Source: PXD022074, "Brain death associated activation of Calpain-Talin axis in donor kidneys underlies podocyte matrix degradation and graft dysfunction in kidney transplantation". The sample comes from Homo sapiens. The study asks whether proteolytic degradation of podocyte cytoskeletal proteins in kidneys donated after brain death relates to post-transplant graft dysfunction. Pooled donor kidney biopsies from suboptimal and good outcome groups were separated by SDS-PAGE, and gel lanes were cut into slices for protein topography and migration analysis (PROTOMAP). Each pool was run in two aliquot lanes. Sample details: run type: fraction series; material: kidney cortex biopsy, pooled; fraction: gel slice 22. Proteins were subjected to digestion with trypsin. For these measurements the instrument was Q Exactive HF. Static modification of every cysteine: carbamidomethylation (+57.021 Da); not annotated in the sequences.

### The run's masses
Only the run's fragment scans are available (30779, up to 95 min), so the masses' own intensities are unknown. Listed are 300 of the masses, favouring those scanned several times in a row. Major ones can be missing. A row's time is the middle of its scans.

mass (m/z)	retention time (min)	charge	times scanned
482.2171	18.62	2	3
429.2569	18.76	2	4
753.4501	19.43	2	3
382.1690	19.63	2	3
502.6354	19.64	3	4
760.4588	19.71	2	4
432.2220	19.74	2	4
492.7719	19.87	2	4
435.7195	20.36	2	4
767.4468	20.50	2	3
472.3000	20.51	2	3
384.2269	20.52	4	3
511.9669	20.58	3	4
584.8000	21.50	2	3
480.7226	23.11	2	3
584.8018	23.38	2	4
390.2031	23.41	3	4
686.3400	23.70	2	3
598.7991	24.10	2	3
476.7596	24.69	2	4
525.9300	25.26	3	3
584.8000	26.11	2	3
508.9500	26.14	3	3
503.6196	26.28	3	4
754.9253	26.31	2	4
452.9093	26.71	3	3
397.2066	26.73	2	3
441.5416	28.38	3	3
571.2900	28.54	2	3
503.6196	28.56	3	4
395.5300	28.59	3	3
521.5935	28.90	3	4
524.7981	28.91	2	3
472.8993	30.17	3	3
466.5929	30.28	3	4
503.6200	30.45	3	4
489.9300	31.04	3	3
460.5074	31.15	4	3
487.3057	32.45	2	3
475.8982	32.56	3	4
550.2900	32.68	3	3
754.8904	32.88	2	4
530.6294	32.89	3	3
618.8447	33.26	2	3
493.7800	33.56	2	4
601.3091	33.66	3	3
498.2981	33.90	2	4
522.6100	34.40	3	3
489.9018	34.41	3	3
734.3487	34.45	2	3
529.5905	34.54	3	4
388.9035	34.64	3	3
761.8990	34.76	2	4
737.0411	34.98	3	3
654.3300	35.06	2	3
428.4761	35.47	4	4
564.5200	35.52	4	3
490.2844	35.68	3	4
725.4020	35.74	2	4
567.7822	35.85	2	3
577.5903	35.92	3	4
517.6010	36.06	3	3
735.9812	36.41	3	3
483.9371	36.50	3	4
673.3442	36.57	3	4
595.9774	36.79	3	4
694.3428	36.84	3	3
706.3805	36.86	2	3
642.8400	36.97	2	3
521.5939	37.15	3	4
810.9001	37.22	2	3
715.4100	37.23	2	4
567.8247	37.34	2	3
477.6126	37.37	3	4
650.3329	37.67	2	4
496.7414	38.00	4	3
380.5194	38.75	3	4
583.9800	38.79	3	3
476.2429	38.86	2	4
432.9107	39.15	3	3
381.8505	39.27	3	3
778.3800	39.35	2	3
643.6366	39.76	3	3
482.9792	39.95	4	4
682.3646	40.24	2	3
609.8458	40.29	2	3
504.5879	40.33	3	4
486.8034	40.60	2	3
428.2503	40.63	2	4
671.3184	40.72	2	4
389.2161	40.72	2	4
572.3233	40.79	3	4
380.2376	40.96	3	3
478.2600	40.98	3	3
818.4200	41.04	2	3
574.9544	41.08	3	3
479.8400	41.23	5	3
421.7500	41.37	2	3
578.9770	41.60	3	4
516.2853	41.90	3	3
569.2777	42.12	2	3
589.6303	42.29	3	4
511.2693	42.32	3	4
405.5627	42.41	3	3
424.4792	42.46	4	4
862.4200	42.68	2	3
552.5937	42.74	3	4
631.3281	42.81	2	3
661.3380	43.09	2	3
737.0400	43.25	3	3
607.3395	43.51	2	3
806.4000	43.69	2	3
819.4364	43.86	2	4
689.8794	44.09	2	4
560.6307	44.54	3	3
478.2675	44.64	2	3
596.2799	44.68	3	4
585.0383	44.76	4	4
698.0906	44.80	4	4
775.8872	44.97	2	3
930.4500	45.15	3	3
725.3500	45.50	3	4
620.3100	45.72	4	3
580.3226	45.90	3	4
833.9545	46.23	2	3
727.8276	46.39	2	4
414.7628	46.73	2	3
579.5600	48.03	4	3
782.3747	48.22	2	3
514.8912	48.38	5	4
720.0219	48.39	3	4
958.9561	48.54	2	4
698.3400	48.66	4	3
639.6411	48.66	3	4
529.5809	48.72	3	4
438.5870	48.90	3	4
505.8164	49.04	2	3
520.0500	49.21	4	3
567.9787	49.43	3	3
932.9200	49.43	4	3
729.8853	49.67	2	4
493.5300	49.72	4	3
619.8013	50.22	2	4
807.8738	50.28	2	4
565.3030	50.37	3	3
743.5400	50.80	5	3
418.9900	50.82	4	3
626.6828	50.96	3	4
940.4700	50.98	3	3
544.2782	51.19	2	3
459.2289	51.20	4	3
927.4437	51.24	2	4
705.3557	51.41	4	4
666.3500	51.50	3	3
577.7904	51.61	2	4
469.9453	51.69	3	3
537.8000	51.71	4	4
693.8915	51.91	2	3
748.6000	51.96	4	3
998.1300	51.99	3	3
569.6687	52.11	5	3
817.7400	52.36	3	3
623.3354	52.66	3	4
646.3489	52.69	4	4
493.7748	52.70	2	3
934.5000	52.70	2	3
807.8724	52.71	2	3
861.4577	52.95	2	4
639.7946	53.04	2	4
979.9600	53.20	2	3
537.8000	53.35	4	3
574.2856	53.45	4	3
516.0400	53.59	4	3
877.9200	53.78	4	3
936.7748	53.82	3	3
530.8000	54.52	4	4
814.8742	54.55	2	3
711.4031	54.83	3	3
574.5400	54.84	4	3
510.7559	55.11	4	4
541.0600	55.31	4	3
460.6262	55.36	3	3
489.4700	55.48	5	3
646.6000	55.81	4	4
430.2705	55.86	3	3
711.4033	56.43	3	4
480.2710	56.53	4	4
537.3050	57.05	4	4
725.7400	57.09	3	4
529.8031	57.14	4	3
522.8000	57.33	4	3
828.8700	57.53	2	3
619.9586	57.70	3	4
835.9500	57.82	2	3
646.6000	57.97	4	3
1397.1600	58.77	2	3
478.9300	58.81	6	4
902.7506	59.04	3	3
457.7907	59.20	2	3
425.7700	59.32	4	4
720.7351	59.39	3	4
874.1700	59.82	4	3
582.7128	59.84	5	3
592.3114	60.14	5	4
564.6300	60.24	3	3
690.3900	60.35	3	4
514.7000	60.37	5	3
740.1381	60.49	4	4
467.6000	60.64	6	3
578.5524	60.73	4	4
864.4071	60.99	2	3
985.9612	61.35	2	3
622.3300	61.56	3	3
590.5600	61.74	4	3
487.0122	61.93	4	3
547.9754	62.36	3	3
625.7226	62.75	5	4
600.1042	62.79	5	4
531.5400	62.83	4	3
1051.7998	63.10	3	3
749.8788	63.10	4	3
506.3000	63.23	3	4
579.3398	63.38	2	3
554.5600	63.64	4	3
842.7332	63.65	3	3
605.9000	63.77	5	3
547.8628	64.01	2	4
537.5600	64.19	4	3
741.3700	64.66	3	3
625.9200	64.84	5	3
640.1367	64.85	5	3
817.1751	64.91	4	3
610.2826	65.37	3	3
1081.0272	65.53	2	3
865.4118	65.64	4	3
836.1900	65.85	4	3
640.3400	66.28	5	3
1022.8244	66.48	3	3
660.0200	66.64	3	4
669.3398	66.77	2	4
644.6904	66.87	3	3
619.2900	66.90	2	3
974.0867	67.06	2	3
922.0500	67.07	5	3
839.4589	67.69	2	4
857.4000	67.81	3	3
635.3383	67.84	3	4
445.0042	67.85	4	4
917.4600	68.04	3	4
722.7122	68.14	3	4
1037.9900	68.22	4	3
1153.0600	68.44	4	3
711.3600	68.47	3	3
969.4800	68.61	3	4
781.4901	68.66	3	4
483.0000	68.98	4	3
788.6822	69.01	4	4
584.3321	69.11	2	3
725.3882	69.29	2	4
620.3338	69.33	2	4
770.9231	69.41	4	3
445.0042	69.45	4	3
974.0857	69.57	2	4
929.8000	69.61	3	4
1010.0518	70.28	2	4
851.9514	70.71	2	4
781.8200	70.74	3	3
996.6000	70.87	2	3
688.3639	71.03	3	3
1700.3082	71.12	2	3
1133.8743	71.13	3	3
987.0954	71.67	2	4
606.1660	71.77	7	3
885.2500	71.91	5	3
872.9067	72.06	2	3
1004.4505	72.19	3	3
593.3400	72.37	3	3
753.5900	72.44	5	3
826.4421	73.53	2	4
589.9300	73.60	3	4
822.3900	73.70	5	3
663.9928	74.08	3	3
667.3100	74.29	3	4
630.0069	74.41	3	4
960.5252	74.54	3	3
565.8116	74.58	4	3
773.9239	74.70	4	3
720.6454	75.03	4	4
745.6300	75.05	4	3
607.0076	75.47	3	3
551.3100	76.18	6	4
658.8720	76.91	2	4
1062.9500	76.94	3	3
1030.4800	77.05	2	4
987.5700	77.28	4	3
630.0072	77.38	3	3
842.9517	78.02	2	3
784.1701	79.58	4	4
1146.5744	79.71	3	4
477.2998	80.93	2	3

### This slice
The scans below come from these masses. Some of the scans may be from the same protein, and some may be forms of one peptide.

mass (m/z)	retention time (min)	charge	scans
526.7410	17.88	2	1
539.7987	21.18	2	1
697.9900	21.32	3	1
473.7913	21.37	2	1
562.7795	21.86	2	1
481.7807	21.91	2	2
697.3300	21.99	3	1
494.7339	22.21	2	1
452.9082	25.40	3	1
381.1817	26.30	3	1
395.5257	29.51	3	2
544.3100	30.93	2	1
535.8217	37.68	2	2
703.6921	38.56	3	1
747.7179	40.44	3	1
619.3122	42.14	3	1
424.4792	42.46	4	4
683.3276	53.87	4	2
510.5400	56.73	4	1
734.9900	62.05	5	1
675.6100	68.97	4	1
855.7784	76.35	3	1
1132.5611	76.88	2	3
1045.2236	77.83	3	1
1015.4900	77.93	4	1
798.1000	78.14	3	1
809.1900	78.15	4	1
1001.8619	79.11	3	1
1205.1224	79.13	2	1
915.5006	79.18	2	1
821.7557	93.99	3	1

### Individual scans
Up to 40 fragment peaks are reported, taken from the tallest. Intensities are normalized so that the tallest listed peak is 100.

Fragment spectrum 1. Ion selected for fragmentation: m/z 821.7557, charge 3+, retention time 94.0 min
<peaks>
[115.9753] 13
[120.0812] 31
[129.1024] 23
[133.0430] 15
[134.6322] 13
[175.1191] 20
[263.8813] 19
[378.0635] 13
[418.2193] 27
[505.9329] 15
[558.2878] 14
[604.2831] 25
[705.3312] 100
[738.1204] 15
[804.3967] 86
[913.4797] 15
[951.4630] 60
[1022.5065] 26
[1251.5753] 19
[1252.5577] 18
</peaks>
Suggested sequence: AKGVQVVACLSVNDAFVTGEWGR
Confidence: 0.90
Marked peaks:
F immonium: 120.0812
C(cam) immonium: 133.0430
y1: 175.1191
y3: 418.2193
y5: 604.2831
y6: 705.3312
y7: 804.3967
b9: 913.4797
y8: 951.4630
y9: 1022.5065
y11: 1251.5753

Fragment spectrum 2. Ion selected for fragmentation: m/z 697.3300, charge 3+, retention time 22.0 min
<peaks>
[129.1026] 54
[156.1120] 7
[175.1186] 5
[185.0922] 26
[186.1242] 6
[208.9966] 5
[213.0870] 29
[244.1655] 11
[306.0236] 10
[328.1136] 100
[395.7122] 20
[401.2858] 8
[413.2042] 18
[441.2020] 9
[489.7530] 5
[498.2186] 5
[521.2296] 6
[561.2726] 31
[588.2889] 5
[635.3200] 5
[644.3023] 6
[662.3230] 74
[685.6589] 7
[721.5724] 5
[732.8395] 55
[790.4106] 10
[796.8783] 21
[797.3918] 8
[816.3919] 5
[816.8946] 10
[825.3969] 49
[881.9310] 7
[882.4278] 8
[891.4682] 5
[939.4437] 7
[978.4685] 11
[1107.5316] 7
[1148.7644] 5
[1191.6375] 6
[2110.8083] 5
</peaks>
Suggested sequence: (+26)-ADDLGKGGNEESTKTGNAGSR
Confidence: 0.85
Competing matches: other 0.15
Marked peaks:
y1: 175.1186
a2: 185.0922
internal GK: 186.1242
b2: 213.0870
b3: 328.1136
y8++: 395.7122
a4: 413.2042
b4: 441.2020
y10++: 489.7530
b5: 498.2186
y6: 561.2726
y7-H2O: 644.3023
y7: 662.3230
y15++: 732.8395
y8: 790.4106
y16++: 796.8783
y17-H2O++: 816.3919
y17-NH3++: 816.8946
y17++: 825.3969
y18++: 881.9310
y18++ isotope: 882.4278
y9: 891.4682
y19++: 939.4437
y11: 1107.5316

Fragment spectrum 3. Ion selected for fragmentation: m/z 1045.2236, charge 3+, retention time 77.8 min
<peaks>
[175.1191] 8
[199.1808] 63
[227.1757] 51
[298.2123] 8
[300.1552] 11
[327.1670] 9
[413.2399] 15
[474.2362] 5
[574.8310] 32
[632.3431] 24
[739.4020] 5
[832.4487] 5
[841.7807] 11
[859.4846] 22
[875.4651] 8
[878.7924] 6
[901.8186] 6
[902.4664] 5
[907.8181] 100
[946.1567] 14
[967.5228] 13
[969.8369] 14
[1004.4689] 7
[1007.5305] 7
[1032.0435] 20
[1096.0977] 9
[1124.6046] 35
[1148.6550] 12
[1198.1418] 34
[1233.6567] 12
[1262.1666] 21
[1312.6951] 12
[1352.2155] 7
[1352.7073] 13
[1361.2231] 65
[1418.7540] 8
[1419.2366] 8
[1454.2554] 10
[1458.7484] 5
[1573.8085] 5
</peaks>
Suggested sequence: LLADPTGAFGKETDLLLDDSLVSIFGNRR
Confidence: 0.99
Marked peaks:
y1: 175.1191
a2: 199.1808
b2: 227.1757
b3: 298.2123
internal LAD: 300.1552
internal PTGA: 327.1670
b4: 413.2399
internal PTGAF: 474.2362
y10++: 574.8310
y11++: 632.3431
b8: 739.4020
y7-NH3: 832.4487
y15++: 859.4846
y26+++: 946.1567
y17++: 967.5228
y27+++: 969.8369
y28+++: 1007.5305
y18++: 1032.0435
y19++: 1096.0977
y20++: 1124.6046
y10: 1148.6550
y21++: 1198.1418
y22++: 1233.6567
y23++: 1262.1666
y24++: 1312.6951
y25-H2O++: 1352.2155
y25-NH3++: 1352.7073
y25++: 1361.2231
y27++: 1454.2554

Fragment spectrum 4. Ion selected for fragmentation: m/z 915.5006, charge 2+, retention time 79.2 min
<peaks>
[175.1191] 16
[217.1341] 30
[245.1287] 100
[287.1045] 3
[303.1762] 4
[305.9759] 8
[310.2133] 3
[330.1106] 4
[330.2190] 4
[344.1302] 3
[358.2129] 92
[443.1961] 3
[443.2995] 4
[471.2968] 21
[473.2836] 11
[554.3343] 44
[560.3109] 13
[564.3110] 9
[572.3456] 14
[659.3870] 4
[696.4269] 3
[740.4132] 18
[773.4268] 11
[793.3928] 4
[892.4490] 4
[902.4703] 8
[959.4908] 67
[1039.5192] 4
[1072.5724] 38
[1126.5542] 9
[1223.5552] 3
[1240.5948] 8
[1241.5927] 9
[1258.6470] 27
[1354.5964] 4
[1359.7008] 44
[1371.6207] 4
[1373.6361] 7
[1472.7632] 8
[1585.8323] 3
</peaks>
Suggested sequence: (+26)-FALITWIGENVSGLQR
Confidence: 0.90
Marked peaks:
y1: 175.1191
a2: 217.1341
b2: 245.1287
y2: 303.1762
a3: 330.2190
b3: 358.2129
a4: 443.2995
b4: 471.2968
y4: 473.2836
b5-H2O: 554.3343
y5: 560.3109
b5: 572.3456
y6: 659.3870
b6-H2O: 740.4132
y7: 773.4268
y8: 902.4703
y9: 959.4908
y10: 1072.5724
y11: 1258.6470
y12: 1359.7008

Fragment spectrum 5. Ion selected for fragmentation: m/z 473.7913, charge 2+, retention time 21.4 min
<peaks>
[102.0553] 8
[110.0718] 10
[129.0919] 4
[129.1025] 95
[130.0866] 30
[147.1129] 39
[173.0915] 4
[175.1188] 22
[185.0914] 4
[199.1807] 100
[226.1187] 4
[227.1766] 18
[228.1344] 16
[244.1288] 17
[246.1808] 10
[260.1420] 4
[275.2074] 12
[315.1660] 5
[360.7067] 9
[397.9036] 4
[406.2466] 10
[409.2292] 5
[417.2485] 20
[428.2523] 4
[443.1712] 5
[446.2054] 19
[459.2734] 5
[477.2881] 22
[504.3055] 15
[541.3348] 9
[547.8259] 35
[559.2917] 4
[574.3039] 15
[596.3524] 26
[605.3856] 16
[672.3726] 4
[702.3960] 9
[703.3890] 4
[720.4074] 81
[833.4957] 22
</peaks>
Suggested sequence: LIDKAMKK
Confidence: 0.99
Marked peaks:
y1-H2O: 129.1025
y1-NH3: 130.0866
y1: 147.1129
a2: 199.1807
b2: 227.1766
internal DK: 244.1288
internal MK: 260.1420
y2: 275.2074
internal DKA: 315.1660
y6++: 360.7067
y3: 406.2466
y7++: 417.2485
internal IDKA: 428.2523
internal DKAM: 446.2054
y4-H2O: 459.2734
y4: 477.2881
b5: 541.3348
y5: 605.3856
b6: 672.3726
y6-H2O: 702.3960
y6-NH3: 703.3890
y6: 720.4074
y7: 833.4957

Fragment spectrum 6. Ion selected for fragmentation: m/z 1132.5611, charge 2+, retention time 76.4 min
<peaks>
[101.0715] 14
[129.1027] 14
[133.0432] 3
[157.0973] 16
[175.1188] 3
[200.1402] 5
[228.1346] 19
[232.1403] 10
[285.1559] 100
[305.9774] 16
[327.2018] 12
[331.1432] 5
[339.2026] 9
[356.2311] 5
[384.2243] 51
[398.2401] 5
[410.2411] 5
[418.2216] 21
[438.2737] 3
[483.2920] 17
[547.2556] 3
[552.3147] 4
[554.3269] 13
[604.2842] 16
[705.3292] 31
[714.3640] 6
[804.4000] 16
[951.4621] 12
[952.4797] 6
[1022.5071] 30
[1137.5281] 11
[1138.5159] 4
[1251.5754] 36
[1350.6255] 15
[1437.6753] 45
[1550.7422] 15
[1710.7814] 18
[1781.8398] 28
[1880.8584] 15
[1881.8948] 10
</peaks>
Against scan 1, the neutral mass is about 199.14 Da lighter. The peaks in common include that scan's y1, y3, y5, y6, y7, y8, y9 and y11.
Suggested sequence: GVQVVACLSVNDAFVTGEWGR
Confidence: 0.99
Marked peaks:
Q immonium: 101.0715
a2: 129.1027
C(cam) immonium: 133.0432
b2: 157.0973
y1: 175.1188
internal VQ-CO: 200.1402
internal VQ: 228.1346
y2: 232.1403
b3: 285.1559
internal VQV: 327.2018
internal VAC: 331.1432
a4: 356.2311
b4: 384.2243
internal QVVA: 398.2401
y3: 418.2216
b5: 483.2920
y4: 547.2556
b6: 554.3269
y5: 604.2842
y6: 705.3292
b7: 714.3640
y7: 804.4000
y8: 951.4621
y9: 1022.5071
y10: 1137.5281
y11: 1251.5754
y12: 1350.6255
y13: 1437.6753
y14: 1550.7422
y15: 1710.7814
y16: 1781.8398

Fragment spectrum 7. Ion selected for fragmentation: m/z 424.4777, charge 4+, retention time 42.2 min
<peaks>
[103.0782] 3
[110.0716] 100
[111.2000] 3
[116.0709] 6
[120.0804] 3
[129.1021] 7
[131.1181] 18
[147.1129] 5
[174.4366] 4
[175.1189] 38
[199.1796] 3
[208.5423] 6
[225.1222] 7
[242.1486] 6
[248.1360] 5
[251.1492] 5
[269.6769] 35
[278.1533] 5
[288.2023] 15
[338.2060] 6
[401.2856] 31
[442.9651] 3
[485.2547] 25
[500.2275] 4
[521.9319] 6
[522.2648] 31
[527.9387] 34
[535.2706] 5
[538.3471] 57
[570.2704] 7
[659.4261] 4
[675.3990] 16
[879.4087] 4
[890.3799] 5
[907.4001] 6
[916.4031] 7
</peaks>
Suggested sequence: LQLRDYCAHHLIR
Confidence: 0.99
Marked peaks:
H immonium: 110.0716
y1: 175.1189
b2-NH3: 225.1222
b2: 242.1486
internal HL: 251.1492
y4++: 269.6769
y2: 288.2023
y5++: 338.2060
y3: 401.2856
y11+++: 485.2547
y12+++: 527.9387
y8++: 535.2706
y4: 538.3471
b9-H2O++: 570.2704
y5: 675.3990

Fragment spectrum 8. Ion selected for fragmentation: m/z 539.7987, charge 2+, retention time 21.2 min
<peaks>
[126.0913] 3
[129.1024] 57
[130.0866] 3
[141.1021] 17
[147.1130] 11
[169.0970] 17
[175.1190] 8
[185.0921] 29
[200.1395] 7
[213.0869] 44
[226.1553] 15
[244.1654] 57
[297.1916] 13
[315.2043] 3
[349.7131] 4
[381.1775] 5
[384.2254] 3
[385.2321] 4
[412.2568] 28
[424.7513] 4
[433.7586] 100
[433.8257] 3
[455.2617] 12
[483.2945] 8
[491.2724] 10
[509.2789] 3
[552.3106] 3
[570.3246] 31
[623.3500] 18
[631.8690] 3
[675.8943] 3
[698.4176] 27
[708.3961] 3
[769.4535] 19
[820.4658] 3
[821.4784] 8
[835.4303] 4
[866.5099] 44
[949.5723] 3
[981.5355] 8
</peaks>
Suggested sequence: PDPAKSAPAPK
Confidence: 0.99
Marked peaks:
y1-H2O: 129.1024
y1-NH3: 130.0866
internal PA-CO: 141.1021
y1: 147.1130
internal PA: 169.0970
a2: 185.0921
internal AK: 200.1395
b2: 213.0869
y2-H2O: 226.1553
y2: 244.1654
y3-H2O: 297.1916
y3: 315.2043
y7++: 349.7131
b4: 381.1775
internal PAKS: 384.2254
y8++: 385.2321
y4: 412.2568
y9-H2O++: 424.7513
y9++: 433.7586
internal PAKSA: 455.2617
y5: 483.2945
y10++: 491.2724
y6-H2O: 552.3106
y6: 570.3246
y7: 698.4176
y8: 769.4535
b9: 835.4303
y9: 866.5099
y10: 981.5355

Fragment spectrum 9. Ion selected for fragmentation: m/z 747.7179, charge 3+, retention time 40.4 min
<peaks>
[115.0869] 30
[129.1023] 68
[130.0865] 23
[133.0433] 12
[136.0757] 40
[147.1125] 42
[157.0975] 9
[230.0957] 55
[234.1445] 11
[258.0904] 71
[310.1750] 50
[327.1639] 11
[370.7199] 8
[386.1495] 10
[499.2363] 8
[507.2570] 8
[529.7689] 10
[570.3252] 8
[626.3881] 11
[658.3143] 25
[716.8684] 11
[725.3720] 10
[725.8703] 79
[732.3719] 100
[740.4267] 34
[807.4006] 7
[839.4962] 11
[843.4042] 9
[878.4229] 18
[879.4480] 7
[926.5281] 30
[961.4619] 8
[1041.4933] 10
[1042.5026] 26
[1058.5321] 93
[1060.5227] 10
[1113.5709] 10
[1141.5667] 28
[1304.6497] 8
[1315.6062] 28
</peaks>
Suggested sequence: GVIKEVNVSPCPTQPCQLSK
Confidence: 0.99
Marked peaks:
a2: 129.1023
y1-NH3: 130.0865
C(cam) immonium: 133.0433
y1: 147.1125
b2: 157.0975
internal PC-CO: 230.0957
y2: 234.1445
internal PC: 258.0904
internal PTQ: 327.1639
b7++: 370.7199
internal QPC: 386.1495
internal PCQL: 499.2363
y9++: 529.7689
b6: 626.3881
y11++: 658.3143
y6: 732.3719
b7: 740.4267
b8: 839.4962
y7-NH3: 843.4042
b9: 926.5281
y8: 961.4619
y9-NH3: 1041.4933
y9: 1058.5321
y11: 1315.6062

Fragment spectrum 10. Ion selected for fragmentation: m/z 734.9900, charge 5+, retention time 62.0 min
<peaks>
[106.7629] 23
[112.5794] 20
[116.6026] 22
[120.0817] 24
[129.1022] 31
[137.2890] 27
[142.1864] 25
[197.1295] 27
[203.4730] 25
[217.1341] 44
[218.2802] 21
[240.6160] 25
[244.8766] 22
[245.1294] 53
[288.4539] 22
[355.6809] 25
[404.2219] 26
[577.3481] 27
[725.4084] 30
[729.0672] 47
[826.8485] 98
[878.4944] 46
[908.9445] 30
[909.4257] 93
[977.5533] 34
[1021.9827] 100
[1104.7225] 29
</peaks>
Suggested sequence: AVVHGILMGVPVPFPIPEPDGCKSGINCPIQKDK via the M+1 peak
Confidence: 0.60
Competing matches: other 0.40
Marked peaks:
F immonium: 120.0817
y1-H2O: 129.1022
b6: 577.3481
b9: 878.4944
y16++: 908.9445
b10: 977.5533
y18++: 1021.9827

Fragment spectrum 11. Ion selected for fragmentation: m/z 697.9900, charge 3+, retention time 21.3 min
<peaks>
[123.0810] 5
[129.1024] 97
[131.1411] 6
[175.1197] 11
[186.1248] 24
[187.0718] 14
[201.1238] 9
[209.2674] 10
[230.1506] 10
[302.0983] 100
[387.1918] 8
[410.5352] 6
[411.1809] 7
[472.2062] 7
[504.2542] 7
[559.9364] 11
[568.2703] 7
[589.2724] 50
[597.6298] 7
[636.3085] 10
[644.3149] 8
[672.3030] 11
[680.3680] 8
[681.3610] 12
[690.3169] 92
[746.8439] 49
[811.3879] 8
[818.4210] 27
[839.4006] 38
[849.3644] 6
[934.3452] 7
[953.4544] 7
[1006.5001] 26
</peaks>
Suggested sequence: ADDLGKGGNEESTKTGNAGS(fo)R
Confidence: 0.75
Competing matches: other 0.25
Marked peaks:
y1: 175.1197
internal GK: 186.1248
b2: 187.0718
internal TK: 230.1506
b3: 302.0983
b5: 472.2062
y11++: 568.2703
y6: 589.2724
y18+++: 597.6298
y7-H2O: 672.3030
y7: 690.3169
y15++: 746.8439
y8: 818.4210
y17++: 839.4006
y19++: 953.4544
y10: 1006.5001

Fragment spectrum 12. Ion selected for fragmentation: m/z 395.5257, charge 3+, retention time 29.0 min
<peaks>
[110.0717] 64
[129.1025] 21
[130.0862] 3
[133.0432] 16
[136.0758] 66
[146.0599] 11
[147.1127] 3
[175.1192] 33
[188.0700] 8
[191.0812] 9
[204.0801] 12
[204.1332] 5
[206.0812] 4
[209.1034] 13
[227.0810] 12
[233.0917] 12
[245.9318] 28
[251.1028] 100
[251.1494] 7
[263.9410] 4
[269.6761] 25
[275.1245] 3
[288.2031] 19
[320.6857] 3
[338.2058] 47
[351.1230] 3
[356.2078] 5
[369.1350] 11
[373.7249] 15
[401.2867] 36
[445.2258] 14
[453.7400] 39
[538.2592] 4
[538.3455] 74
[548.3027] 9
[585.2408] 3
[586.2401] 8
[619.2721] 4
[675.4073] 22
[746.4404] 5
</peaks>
Relative to scan 7, this peptide measures about 510.33 Da lighter. The peaks in common include that scan's y1, y2, y3, y4, y4++, y5 and y5++.
Suggested sequence: DYCAHHLIR
Confidence: 0.99
Marked peaks:
H immonium: 110.0717
C(cam) immonium: 133.0432
Y immonium: 136.0758
y1: 175.1192
internal AH: 209.1034
a2: 251.1028
internal HL: 251.1494
y4++: 269.6761
internal HH: 275.1245
y2: 288.2031
y5++: 338.2058
internal CAH: 369.1350
y6++: 373.7249
y3: 401.2867
y7-NH3++: 445.2258
y7++: 453.7400
y4: 538.3455
y5: 675.4073
y6: 746.4404

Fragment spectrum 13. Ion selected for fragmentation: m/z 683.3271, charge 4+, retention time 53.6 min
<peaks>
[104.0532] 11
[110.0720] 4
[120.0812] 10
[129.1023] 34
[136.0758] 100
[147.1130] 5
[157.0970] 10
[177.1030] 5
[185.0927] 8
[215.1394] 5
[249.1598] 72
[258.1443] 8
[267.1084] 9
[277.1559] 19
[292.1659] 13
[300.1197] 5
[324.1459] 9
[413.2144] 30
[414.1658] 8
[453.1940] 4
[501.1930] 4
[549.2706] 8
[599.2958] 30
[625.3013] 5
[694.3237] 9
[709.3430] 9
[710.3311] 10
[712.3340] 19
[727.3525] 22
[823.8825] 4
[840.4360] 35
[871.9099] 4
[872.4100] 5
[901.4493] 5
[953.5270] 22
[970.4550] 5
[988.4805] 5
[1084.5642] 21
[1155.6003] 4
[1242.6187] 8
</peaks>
Suggested sequence: YIYKGFESPSDNSSAMLLQWHEK
Confidence: 0.99
Marked peaks:
M immonium: 104.0532
H immonium: 110.0720
F immonium: 120.0812
y1-H2O: 129.1023
Y immonium: 136.0758
y1: 147.1130
internal SP-CO: 157.0970
internal SP: 185.0927
a2: 249.1598
y2-H2O: 258.1443
internal HE: 267.1084
b2: 277.1559
internal YK: 292.1659
internal PSD: 300.1197
internal WH: 324.1459
y3: 413.2144
internal PSDN: 414.1658
internal PSDNS: 501.1930
y4: 599.2958
y5-H2O: 709.3430
y5-NH3: 710.3311
y5: 727.3525
b15++: 823.8825
y6: 840.4360
y15++: 871.9099
y15++ isotope: 872.4100
b7: 901.4493
y7: 953.5270
b8: 988.4805
y8: 1084.5642
y9: 1155.6003
y10: 1242.6187

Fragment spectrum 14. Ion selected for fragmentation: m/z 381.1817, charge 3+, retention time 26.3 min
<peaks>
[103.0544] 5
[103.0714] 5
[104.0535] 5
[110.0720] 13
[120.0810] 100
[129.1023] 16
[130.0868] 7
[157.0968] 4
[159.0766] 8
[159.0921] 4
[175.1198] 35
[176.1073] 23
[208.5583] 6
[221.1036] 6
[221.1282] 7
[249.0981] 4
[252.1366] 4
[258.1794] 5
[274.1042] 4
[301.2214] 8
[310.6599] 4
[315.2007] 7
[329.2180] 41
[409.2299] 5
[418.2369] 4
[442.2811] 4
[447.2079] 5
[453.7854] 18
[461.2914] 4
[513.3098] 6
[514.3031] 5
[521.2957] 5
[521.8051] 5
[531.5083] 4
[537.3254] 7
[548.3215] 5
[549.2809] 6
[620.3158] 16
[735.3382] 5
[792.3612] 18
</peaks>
Suggested sequence: FTTGDAMS(fo)KR
Confidence: 0.90
Marked peaks:
M immonium: 104.0535
F immonium: 120.0810
internal TG: 159.0766
y1: 175.1198
a2: 221.1282
y5++: 310.6599
y3: 418.2369
y8++: 447.2079
y4: 549.2809
y5: 620.3158
y6: 735.3382
y7: 792.3612

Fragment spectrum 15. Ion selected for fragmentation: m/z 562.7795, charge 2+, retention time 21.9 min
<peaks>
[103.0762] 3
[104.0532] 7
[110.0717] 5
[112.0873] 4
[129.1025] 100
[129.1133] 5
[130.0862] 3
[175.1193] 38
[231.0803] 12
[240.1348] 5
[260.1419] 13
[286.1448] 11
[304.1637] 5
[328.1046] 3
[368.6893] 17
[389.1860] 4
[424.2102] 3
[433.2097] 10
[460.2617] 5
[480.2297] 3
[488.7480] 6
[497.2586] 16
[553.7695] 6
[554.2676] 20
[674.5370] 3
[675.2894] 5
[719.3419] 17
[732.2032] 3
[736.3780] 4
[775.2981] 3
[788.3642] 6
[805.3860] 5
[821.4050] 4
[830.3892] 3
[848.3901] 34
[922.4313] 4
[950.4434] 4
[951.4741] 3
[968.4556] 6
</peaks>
Suggested sequence: MKEFERER
Confidence: 0.99
Marked peaks:
M immonium: 104.0532
R-NH3 immonium: 112.0873
R immonium: 129.1133
y1: 175.1193
b2: 260.1419
y2: 304.1637
y5++: 368.6893
b3: 389.1860
y6-H2O++: 424.2102
y6++: 433.2097
y3: 460.2617
y7-NH3++: 488.7480
y7++: 497.2586
parent-H2O++: 553.7695
parent-NH3++: 554.2676
y5-NH3: 719.3419
y5: 736.3780
b6: 821.4050
y6-NH3: 848.3901
b7: 950.4434

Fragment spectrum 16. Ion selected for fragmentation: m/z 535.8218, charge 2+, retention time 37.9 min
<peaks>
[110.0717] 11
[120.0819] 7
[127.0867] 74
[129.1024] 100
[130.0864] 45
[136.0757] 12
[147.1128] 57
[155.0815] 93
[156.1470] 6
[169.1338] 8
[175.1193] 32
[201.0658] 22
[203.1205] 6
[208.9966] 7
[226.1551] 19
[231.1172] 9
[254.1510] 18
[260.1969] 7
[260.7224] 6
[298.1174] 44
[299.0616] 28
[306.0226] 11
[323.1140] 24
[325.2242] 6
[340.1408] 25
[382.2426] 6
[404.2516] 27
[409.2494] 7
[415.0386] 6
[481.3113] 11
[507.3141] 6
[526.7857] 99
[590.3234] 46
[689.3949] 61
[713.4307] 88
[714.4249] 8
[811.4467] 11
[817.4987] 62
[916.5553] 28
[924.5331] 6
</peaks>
Suggested sequence: GPVKVWGSIK
Confidence: 0.99
Marked peaks:
a2: 127.0867
y1-H2O: 129.1024
y1-NH3: 130.0864
y1: 147.1128
b2: 155.0815
a3: 226.1551
b3: 254.1510
y2: 260.1969
internal PVK: 325.2242
b4: 382.2426
y4: 404.2516
y7++: 409.2494
b5: 481.3113
y9++: 507.3141
y5: 590.3234
y6: 689.3949
b8: 811.4467
y7: 817.4987
y8: 916.5553
b9: 924.5331

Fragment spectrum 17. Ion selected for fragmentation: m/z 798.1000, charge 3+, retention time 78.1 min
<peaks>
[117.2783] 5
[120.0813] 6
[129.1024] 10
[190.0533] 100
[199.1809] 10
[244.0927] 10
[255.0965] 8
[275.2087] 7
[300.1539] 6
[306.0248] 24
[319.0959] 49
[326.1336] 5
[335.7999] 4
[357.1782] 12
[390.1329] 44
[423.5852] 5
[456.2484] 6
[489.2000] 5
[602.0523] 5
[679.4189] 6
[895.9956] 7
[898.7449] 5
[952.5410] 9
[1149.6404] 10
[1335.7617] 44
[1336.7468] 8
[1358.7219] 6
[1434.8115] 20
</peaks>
Suggested sequence: (ac)-M(ox)EAVLNELVSVEDLLKFEKK
Confidence: 0.90
Marked peaks:
F immonium: 120.0813
y1-H2O: 129.1024
b1: 190.0533
internal NE: 244.0927
b2-CH4SO: 255.0965
y2: 275.2087
internal EAV: 300.1539
b2: 319.0959
b3-CH4SO: 326.1336
internal LNE: 357.1782
b3: 390.1329
internal VLNE: 456.2484
b4: 489.2000
y5: 679.4189
y15++: 895.9956
y16++: 952.5410
y9: 1149.6404
y11: 1335.7617
y12: 1434.8115

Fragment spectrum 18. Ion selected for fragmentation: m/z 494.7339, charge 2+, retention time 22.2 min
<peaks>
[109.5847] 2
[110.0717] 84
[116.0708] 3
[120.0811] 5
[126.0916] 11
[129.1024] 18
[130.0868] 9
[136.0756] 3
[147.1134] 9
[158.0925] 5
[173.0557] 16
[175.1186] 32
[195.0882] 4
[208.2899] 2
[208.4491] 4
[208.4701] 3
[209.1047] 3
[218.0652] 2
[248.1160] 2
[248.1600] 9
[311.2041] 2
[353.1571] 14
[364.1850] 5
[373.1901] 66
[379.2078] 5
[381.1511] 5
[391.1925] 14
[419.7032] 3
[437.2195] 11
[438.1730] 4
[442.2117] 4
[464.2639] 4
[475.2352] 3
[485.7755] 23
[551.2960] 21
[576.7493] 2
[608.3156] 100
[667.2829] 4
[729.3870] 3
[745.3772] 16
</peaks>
Suggested sequence: DGAHGSAAFR
Confidence: 0.99
Marked peaks:
H immonium: 110.0717
F immonium: 120.0811
y1-NH3: 158.0925
b2: 173.0557
y1: 175.1186
internal HG: 195.0882
internal AH: 209.1047
a4: 353.1571
y7-H2O++: 364.1850
y7++: 373.1901
b4: 381.1511
y9++: 437.2195
b5: 438.1730
y4: 464.2639
y5: 551.2960
y6: 608.3156
b8: 667.2829
y7: 745.3772

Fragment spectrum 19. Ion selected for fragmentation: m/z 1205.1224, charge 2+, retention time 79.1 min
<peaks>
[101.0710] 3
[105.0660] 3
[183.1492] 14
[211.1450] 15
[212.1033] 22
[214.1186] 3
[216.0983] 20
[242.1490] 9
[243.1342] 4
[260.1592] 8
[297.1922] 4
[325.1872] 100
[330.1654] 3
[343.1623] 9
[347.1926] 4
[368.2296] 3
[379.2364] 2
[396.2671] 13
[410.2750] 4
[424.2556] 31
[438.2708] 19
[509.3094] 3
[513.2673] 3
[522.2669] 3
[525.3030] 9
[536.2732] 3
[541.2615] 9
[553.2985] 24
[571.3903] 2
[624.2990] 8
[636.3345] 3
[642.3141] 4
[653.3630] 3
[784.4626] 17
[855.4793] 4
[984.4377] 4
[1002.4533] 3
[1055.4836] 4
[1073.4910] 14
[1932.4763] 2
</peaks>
Suggested sequence: (+26)-ALNVEPDGTGLTCSLAPNIISQL
Confidence: 0.40
Competing matches: other 0.60
Marked peaks:
Q immonium: 101.0710
a2: 183.1492
b2: 211.1450
internal PN: 212.1033
internal NV: 214.1186
internal SQ: 216.0983
y2-H2O: 242.1490
y2-NH3: 243.1342
y2: 260.1592
a3: 297.1922
b3: 325.1872
y3-NH3: 330.1654
internal NVE: 343.1623
y3: 347.1926
b4: 424.2556
internal PNII: 438.2708
a5: 525.3030
b5-NH3: 536.2732
internal PDGTGL: 541.2615
b5: 553.2985
internal PNIISQ: 653.3630
y7: 784.4626

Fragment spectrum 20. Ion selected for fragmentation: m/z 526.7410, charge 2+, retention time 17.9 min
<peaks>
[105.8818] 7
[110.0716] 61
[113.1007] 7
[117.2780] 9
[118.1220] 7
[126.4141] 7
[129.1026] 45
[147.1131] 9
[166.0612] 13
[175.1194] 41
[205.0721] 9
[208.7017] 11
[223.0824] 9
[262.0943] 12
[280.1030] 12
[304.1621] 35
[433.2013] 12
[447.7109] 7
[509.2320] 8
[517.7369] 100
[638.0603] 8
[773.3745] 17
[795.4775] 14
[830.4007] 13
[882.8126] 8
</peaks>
Suggested sequence: (fo)-HGGPKDEER
Confidence: 0.90
Marked peaks:
H immonium: 110.0716
b1: 166.0612
y1: 175.1194
b2-H2O: 205.0721
b2: 223.0824
b3-H2O: 262.0943
b3: 280.1030
y2: 304.1621
y3: 433.2013
parent-H2O++: 517.7369
y6: 773.3745
y7: 830.4007

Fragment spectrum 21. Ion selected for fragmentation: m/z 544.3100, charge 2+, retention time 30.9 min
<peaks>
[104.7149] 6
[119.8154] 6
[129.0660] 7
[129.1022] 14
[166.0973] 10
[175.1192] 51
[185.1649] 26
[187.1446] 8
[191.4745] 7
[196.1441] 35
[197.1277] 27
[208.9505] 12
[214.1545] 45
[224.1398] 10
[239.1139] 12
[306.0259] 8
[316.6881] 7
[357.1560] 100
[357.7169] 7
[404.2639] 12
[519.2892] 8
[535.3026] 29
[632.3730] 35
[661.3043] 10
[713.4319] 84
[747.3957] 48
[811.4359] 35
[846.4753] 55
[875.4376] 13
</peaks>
Suggested sequence: QIVDLDTKR
Confidence: 0.99
Marked peaks:
y1: 175.1192
a2: 214.1545
b2-H2O: 224.1398
y5++: 316.6881
y3: 404.2639
y4: 519.2892
parent-H2O++: 535.3026
y5: 632.3730
y6: 747.3957
y7: 846.4753

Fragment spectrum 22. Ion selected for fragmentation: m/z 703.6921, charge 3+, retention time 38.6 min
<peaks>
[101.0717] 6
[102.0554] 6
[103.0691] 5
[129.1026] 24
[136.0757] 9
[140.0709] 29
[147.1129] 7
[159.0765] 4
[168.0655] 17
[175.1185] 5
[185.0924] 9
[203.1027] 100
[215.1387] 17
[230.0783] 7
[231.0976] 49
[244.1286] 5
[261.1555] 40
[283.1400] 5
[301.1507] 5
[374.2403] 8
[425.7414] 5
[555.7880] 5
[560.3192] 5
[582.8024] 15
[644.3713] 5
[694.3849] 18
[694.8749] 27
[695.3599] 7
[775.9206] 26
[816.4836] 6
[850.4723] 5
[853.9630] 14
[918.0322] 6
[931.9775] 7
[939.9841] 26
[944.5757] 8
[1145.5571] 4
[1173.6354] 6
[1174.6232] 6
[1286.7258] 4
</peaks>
Suggested sequence: TEGDGVYTLNDKKQWINK
Confidence: 0.99
Marked peaks:
Q immonium: 101.0717
E immonium: 102.0554
y1-H2O: 129.1026
Y immonium: 136.0757
y1: 147.1129
a2: 203.1027
internal TL: 215.1387
internal ND: 230.0783
b2: 231.0976
y2-NH3: 244.1286
y2: 261.1555
y3: 374.2403
y4: 560.3192
y11++: 694.3849
y12++: 775.9206
y6: 816.4836
y14++: 853.9630
y16++: 939.9841
y7: 944.5757
y9: 1173.6354
y10: 1286.7258

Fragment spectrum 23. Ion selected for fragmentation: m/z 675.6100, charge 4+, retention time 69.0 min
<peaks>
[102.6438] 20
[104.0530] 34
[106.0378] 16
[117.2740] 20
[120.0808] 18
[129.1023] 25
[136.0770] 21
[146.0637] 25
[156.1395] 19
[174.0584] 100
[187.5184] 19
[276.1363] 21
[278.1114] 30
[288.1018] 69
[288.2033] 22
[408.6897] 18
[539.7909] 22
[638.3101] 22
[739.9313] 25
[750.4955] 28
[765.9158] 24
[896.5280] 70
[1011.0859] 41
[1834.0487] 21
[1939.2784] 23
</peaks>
Suggested sequence: (ac)-MNYMPGTASLIEDIDKKHLVLLR
Confidence: 0.90
Marked peaks:
M immonium: 104.0530
Y immonium: 136.0770
a1: 146.0637
b1: 174.0584
internal NY: 278.1114
b2: 288.1018
y2: 288.2033
y12++: 739.9313
y6: 750.4955
y15++: 896.5280
y18++: 1011.0859

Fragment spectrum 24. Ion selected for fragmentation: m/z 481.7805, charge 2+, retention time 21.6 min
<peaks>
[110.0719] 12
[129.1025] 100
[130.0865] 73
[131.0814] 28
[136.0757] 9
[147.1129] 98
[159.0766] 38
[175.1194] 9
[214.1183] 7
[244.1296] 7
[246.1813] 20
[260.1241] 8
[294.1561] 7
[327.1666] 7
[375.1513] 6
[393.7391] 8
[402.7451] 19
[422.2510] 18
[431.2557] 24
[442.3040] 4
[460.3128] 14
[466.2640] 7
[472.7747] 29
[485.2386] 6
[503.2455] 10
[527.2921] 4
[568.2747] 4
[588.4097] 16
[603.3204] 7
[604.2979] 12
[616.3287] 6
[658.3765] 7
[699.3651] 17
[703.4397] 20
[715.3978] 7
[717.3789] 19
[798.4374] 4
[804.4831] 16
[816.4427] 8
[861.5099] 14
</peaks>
Suggested sequence: TGTDKTLVK
Confidence: 0.99
Marked peaks:
y1-H2O: 129.1025
y1-NH3: 130.0865
a2: 131.0814
y1: 147.1129
b2: 159.0766
internal DK: 244.1296
y2: 246.1813
b3: 260.1241
b4: 375.1513
y7-H2O++: 393.7391
y7++: 402.7451
y8-H2O++: 422.2510
y8++: 431.2557
y4-H2O: 442.3040
y4: 460.3128
parent-H2O++: 472.7747
b5-H2O: 485.2386
b5: 503.2455
y5: 588.4097
b6: 604.2979
b7-H2O: 699.3651
y6: 703.4397
b7: 717.3789
b8-H2O: 798.4374
y7: 804.4831
b8: 816.4427
y8: 861.5099

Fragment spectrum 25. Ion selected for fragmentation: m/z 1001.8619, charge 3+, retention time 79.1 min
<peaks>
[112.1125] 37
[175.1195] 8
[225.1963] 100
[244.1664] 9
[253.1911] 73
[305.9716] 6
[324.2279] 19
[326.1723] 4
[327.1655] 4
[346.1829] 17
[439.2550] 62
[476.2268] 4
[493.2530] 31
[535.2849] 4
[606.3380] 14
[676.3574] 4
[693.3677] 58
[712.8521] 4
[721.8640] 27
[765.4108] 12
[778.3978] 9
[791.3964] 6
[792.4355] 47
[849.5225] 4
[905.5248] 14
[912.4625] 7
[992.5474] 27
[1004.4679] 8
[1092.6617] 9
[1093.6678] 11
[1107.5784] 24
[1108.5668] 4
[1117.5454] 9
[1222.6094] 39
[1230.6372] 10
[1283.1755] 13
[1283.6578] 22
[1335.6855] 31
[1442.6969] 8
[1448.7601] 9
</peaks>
Suggested sequence: (+26)-LLADPTGAFGKETDLLLDDSLVSIFGNR
Confidence: 0.90
Marked peaks:
a1: 112.1125
y1: 175.1195
a2: 225.1963
b2: 253.1911
b3: 324.2279
internal PTGA: 327.1655
y3: 346.1829
b4: 439.2550
y4-NH3: 476.2268
y4: 493.2530
y5: 606.3380
b7-H2O: 676.3574
y6: 693.3677
b14-H2O++: 712.8521
b14++: 721.8640
b8: 765.4108
b15++: 778.3978
y7: 792.4355
y8: 905.5248
y9: 992.5474
y10: 1107.5784
y11: 1222.6094
y24++: 1283.1755
y12: 1335.6855
b14: 1442.6969
y13: 1448.7601

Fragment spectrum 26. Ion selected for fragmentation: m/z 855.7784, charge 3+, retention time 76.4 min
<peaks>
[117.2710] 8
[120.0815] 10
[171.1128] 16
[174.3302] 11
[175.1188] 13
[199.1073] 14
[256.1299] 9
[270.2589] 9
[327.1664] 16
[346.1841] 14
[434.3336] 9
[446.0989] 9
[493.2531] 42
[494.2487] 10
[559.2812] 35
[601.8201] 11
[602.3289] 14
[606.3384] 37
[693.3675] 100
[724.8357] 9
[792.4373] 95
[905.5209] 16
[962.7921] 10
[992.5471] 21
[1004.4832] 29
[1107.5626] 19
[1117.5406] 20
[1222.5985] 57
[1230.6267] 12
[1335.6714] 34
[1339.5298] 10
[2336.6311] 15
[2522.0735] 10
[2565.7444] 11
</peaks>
Against scan 25, this peptide measures about 438.25 Da lighter. Shared peaks include scan 25's y5, y6, y7, y8, y9, y10, y11 and y12. Moved by the same mass, divided by the ion's charge: that scan's b8 to 327.1664 (b4 here), b15++ to 559.2812 (b11++ here).
Suggested sequence: PTGAFGKETDLLLDDSLVSIFGNR
Confidence: 0.99
Marked peaks:
F immonium: 120.0815
a2: 171.1128
y1: 175.1188
b2: 199.1073
b3: 256.1299
b4: 327.1664
y3: 346.1841
y4: 493.2531
b11++: 559.2812
y5: 606.3384
y6: 693.3675
y7: 792.4373
y8: 905.5209
y9: 992.5471
b10: 1004.4832
y10: 1107.5626
b11: 1117.5406
y11: 1222.5985
b12: 1230.6267
y12: 1335.6714

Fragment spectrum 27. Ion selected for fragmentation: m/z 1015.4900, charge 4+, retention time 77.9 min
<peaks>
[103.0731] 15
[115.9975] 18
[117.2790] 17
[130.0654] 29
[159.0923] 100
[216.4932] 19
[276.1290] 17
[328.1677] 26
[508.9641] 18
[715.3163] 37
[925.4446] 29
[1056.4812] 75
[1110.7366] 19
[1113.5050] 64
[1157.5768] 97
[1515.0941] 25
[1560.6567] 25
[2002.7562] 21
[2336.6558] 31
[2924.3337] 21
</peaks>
Suggested sequence: ERWENPLMGWASTADPLSNMVLTFSTKEDAVSFAEK via the M+1 peak
Confidence: 0.60
Competing matches: other 0.40
Marked peaks:
y2-NH3++: 130.0654
W immonium: 159.0923
b5: 715.3163
b7: 925.4446
b8: 1056.4812
b9: 1113.5050
y21++: 1157.5768

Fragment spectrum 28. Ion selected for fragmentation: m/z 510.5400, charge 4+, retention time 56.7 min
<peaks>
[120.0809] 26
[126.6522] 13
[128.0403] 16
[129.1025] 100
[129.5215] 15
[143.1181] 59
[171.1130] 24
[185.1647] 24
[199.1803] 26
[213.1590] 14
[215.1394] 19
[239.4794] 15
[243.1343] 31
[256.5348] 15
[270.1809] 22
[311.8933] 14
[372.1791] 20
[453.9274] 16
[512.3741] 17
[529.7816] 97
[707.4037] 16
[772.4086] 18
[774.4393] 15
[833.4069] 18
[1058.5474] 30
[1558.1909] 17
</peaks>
Suggested sequence: GIVLLEELLPKGSKEEQR via the M+1 peak
Confidence: 0.60
Competing matches: other 0.40
Marked peaks:
a2: 143.1181
b2: 171.1130
b3: 270.1809
y9++: 529.7816
y7: 833.4069
y9: 1058.5474

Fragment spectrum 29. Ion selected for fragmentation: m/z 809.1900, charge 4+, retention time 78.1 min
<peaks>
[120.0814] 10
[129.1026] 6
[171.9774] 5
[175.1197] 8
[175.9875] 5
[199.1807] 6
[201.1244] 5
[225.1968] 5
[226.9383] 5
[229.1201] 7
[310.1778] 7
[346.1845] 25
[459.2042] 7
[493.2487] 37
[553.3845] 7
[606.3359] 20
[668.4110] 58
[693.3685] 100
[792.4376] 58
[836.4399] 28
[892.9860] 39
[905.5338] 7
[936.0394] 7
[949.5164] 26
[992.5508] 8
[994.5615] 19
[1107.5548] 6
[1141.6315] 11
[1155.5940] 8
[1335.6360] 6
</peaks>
Suggested sequence: VRLLADPTGAFGKETDLLLDDSLVSIFGNR via the M+1 peak
Confidence: 0.99
Marked peaks:
F immonium: 120.0814
y1: 175.1197
internal SL: 201.1244
internal DL: 229.1201
y3: 346.1845
y4: 493.2487
b5: 553.3845
y5: 606.3359
b6: 668.4110
y6: 693.3685
y7: 792.4376
b16++: 836.4399
b17++: 892.9860
y8: 905.5338
b18++: 949.5164
y9: 992.5508
b10: 994.5615
b11: 1141.6315
y21++: 1155.5940

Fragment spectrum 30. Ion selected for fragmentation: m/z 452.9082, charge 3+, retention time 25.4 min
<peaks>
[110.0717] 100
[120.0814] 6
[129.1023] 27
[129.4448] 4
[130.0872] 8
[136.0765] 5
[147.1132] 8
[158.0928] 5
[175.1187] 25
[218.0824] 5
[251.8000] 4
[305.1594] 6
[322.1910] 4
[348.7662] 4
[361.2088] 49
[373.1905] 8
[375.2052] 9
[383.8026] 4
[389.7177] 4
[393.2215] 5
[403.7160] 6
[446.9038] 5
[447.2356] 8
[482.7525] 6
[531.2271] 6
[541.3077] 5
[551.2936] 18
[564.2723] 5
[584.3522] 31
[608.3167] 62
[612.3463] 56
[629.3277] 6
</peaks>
Compared with scan 18, this peptide measures about 368.25 Da heavier. Shared peaks include that scan's y1, y5, y6 and y7++. Shifted by that mass: scan 18's b2 to 541.3077 (b5 here).
Suggested sequence: VLRDGAHGSAAFR
Confidence: 0.99
Marked peaks:
H immonium: 110.0717
F immonium: 120.0814
y1-NH3: 158.0928
y1: 175.1187
y2-NH3: 305.1594
y2: 322.1910
y7++: 373.1905
b7++: 375.2052
y3: 393.2215
b8++: 403.7160
parent-H2O+++: 446.9038
b9++: 447.2356
b10++: 482.7525
b5: 541.3077
y5: 551.2936
y11-NH3++: 564.2723
a6: 584.3522
y6: 608.3167
b6: 612.3463
y12++: 629.3277

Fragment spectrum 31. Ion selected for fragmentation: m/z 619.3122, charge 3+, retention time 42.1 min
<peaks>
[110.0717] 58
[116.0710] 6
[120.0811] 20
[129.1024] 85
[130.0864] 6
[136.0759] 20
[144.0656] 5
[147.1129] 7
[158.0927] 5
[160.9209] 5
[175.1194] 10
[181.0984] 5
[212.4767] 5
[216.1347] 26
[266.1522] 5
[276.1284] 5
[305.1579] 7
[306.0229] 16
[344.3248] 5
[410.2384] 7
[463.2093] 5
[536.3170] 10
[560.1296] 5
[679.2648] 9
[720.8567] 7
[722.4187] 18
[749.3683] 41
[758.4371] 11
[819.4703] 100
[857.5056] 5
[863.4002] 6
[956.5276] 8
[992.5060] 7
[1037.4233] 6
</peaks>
Suggested sequence: (ac)-TSKGPEEEHPSVTLFR
Confidence: 0.99
Marked peaks:
H immonium: 110.0717
a1: 116.0710
F immonium: 120.0811
b1: 144.0656
y1-NH3: 158.0927
y1: 175.1194
internal SK: 216.1347
y2-NH3: 305.1579
y7++: 410.2384
y4: 536.3170
y12++: 720.8567
y6: 722.4187
y13++: 749.3683
y7: 819.4703
y8: 956.5276

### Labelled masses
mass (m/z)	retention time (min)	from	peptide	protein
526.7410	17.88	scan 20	(fo)-HGGPKDEER	SOD1
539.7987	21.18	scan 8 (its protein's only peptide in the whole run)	PDPAKSAPAPK	H2BC9 (or a close relative) (rests on one peptide)
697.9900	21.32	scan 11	ADDLGKGGNEESTKTGNAGS(fo)R (uncertain)	SOD1, if the peptide is right
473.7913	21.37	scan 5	LIDKAMKK	FIS1
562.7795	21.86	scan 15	MKEFERER	NDUFB7
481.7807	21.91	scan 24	TGTDKTLVK	COTL1
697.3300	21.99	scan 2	(+26)-ADDLGKGGNEESTKTGNAGSR	SOD1
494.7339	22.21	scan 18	DGAHGSAAFR	GGACT
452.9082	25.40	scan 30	VLRDGAHGSAAFR	GGACT
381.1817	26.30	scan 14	FTTGDAMS(fo)KR	COTL1
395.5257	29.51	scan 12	DYCAHHLIR	NDUFB7
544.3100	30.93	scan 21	QIVDLDTKR	PDRG1
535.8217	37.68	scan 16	GPVKVWGSIK	SOD1
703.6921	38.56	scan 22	TEGDGVYTLNDKKQWINK	HP (or a close relative)
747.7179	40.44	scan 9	GVIKEVNVSPCPTQPCQLSK	NPC2
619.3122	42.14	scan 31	(ac)-TSKGPEEEHPSVTLFR	ACY1
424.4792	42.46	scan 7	LQLRDYCAHHLIR	NDUFB7
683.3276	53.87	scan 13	YIYKGFESPSDNSSAMLLQWHEK	ARPC5
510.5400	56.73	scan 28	GIVLLEELLPKGSKEEQR via the M+1 peak (uncertain)	FIS1, if the peptide is right
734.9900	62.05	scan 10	AVVHGILMGVPVPFPIPEPDGCKSGINCPIQKDK via the M+1 peak (uncertain)	NPC2, if the peptide is right
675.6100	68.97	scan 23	(ac)-MNYMPGTASLIEDIDKKHLVLLR	LSM1
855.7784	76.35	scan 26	PTGAFGKETDLLLDDSLVSIFGNR	PRDX5
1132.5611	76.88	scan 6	GVQVVACLSVNDAFVTGEWGR	PRDX5
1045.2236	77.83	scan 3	LLADPTGAFGKETDLLLDDSLVSIFGNRR	PRDX5
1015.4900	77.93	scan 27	ERWENPLMGWASTADPLSNMVLTFSTKEDAVSFAEK via the M+1 peak (uncertain)	NDUFS4, if the peptide is right
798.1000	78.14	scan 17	(ac)-M(ox)EAVLNELVSVEDLLKFEKK	FIS1
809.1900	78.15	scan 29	VRLLADPTGAFGKETDLLLDDSLVSIFGNR via the M+1 peak	PRDX5
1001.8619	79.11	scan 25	(+26)-LLADPTGAFGKETDLLLDDSLVSIFGNR	PRDX5
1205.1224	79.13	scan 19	(+26)-ALNVEPDGTGLTCSLAPNIISQL (only a guess)	PRDX5, if the peptide is right
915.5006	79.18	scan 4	(+26)-FALITWIGENVSGLQR	COTL1
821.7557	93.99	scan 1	AKGVQVVACLSVNDAFVTGEWGR	PRDX5

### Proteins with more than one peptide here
- Scans 1, 3, 6, 25, 26 and 29: 6 peptides of Peroxiredoxin-5, mitochondrial (PRDX5, P30044). These scans cover residues 117-139 and 147-177 of its 214 residues. Scan 19 may belong here too.
- Scans 2, 16 and 20: 3 peptides of Superoxide dismutase [Cu-Zn] (SOD1, P00441). These scans cover residues 28-37, 72-80 and 124-144 of its 154 residues. Scan 11 may belong here too.
- Scans 4, 14 and 24: 3 peptides of Coactosin-like protein (COTL1, Q14019). These scans cover residues 64-73, 76-91 and 94-102 of its 142 residues.
- Scans 5 and 17: 2 peptides of Mitochondrial fission 1 protein (FIS1, Q9Y3D6). These scans cover residues 1-20 and 113-120 of its 152 residues. Scan 28 may belong here too.
- Scans 7, 12 and 15: 3 peptides of NADH dehydrogenase [ubiquinone] 1 beta subcomplex subunit 7 (NDUFB7, P17568). These scans cover residues 53-65 and 99-106 of its 137 residues.
- Scans 18 and 30: 2 peptides of Gamma-glutamylaminecyclotransferase (GGACT, Q9BVM4). These scans cover residues 19-31 of its 153 residues.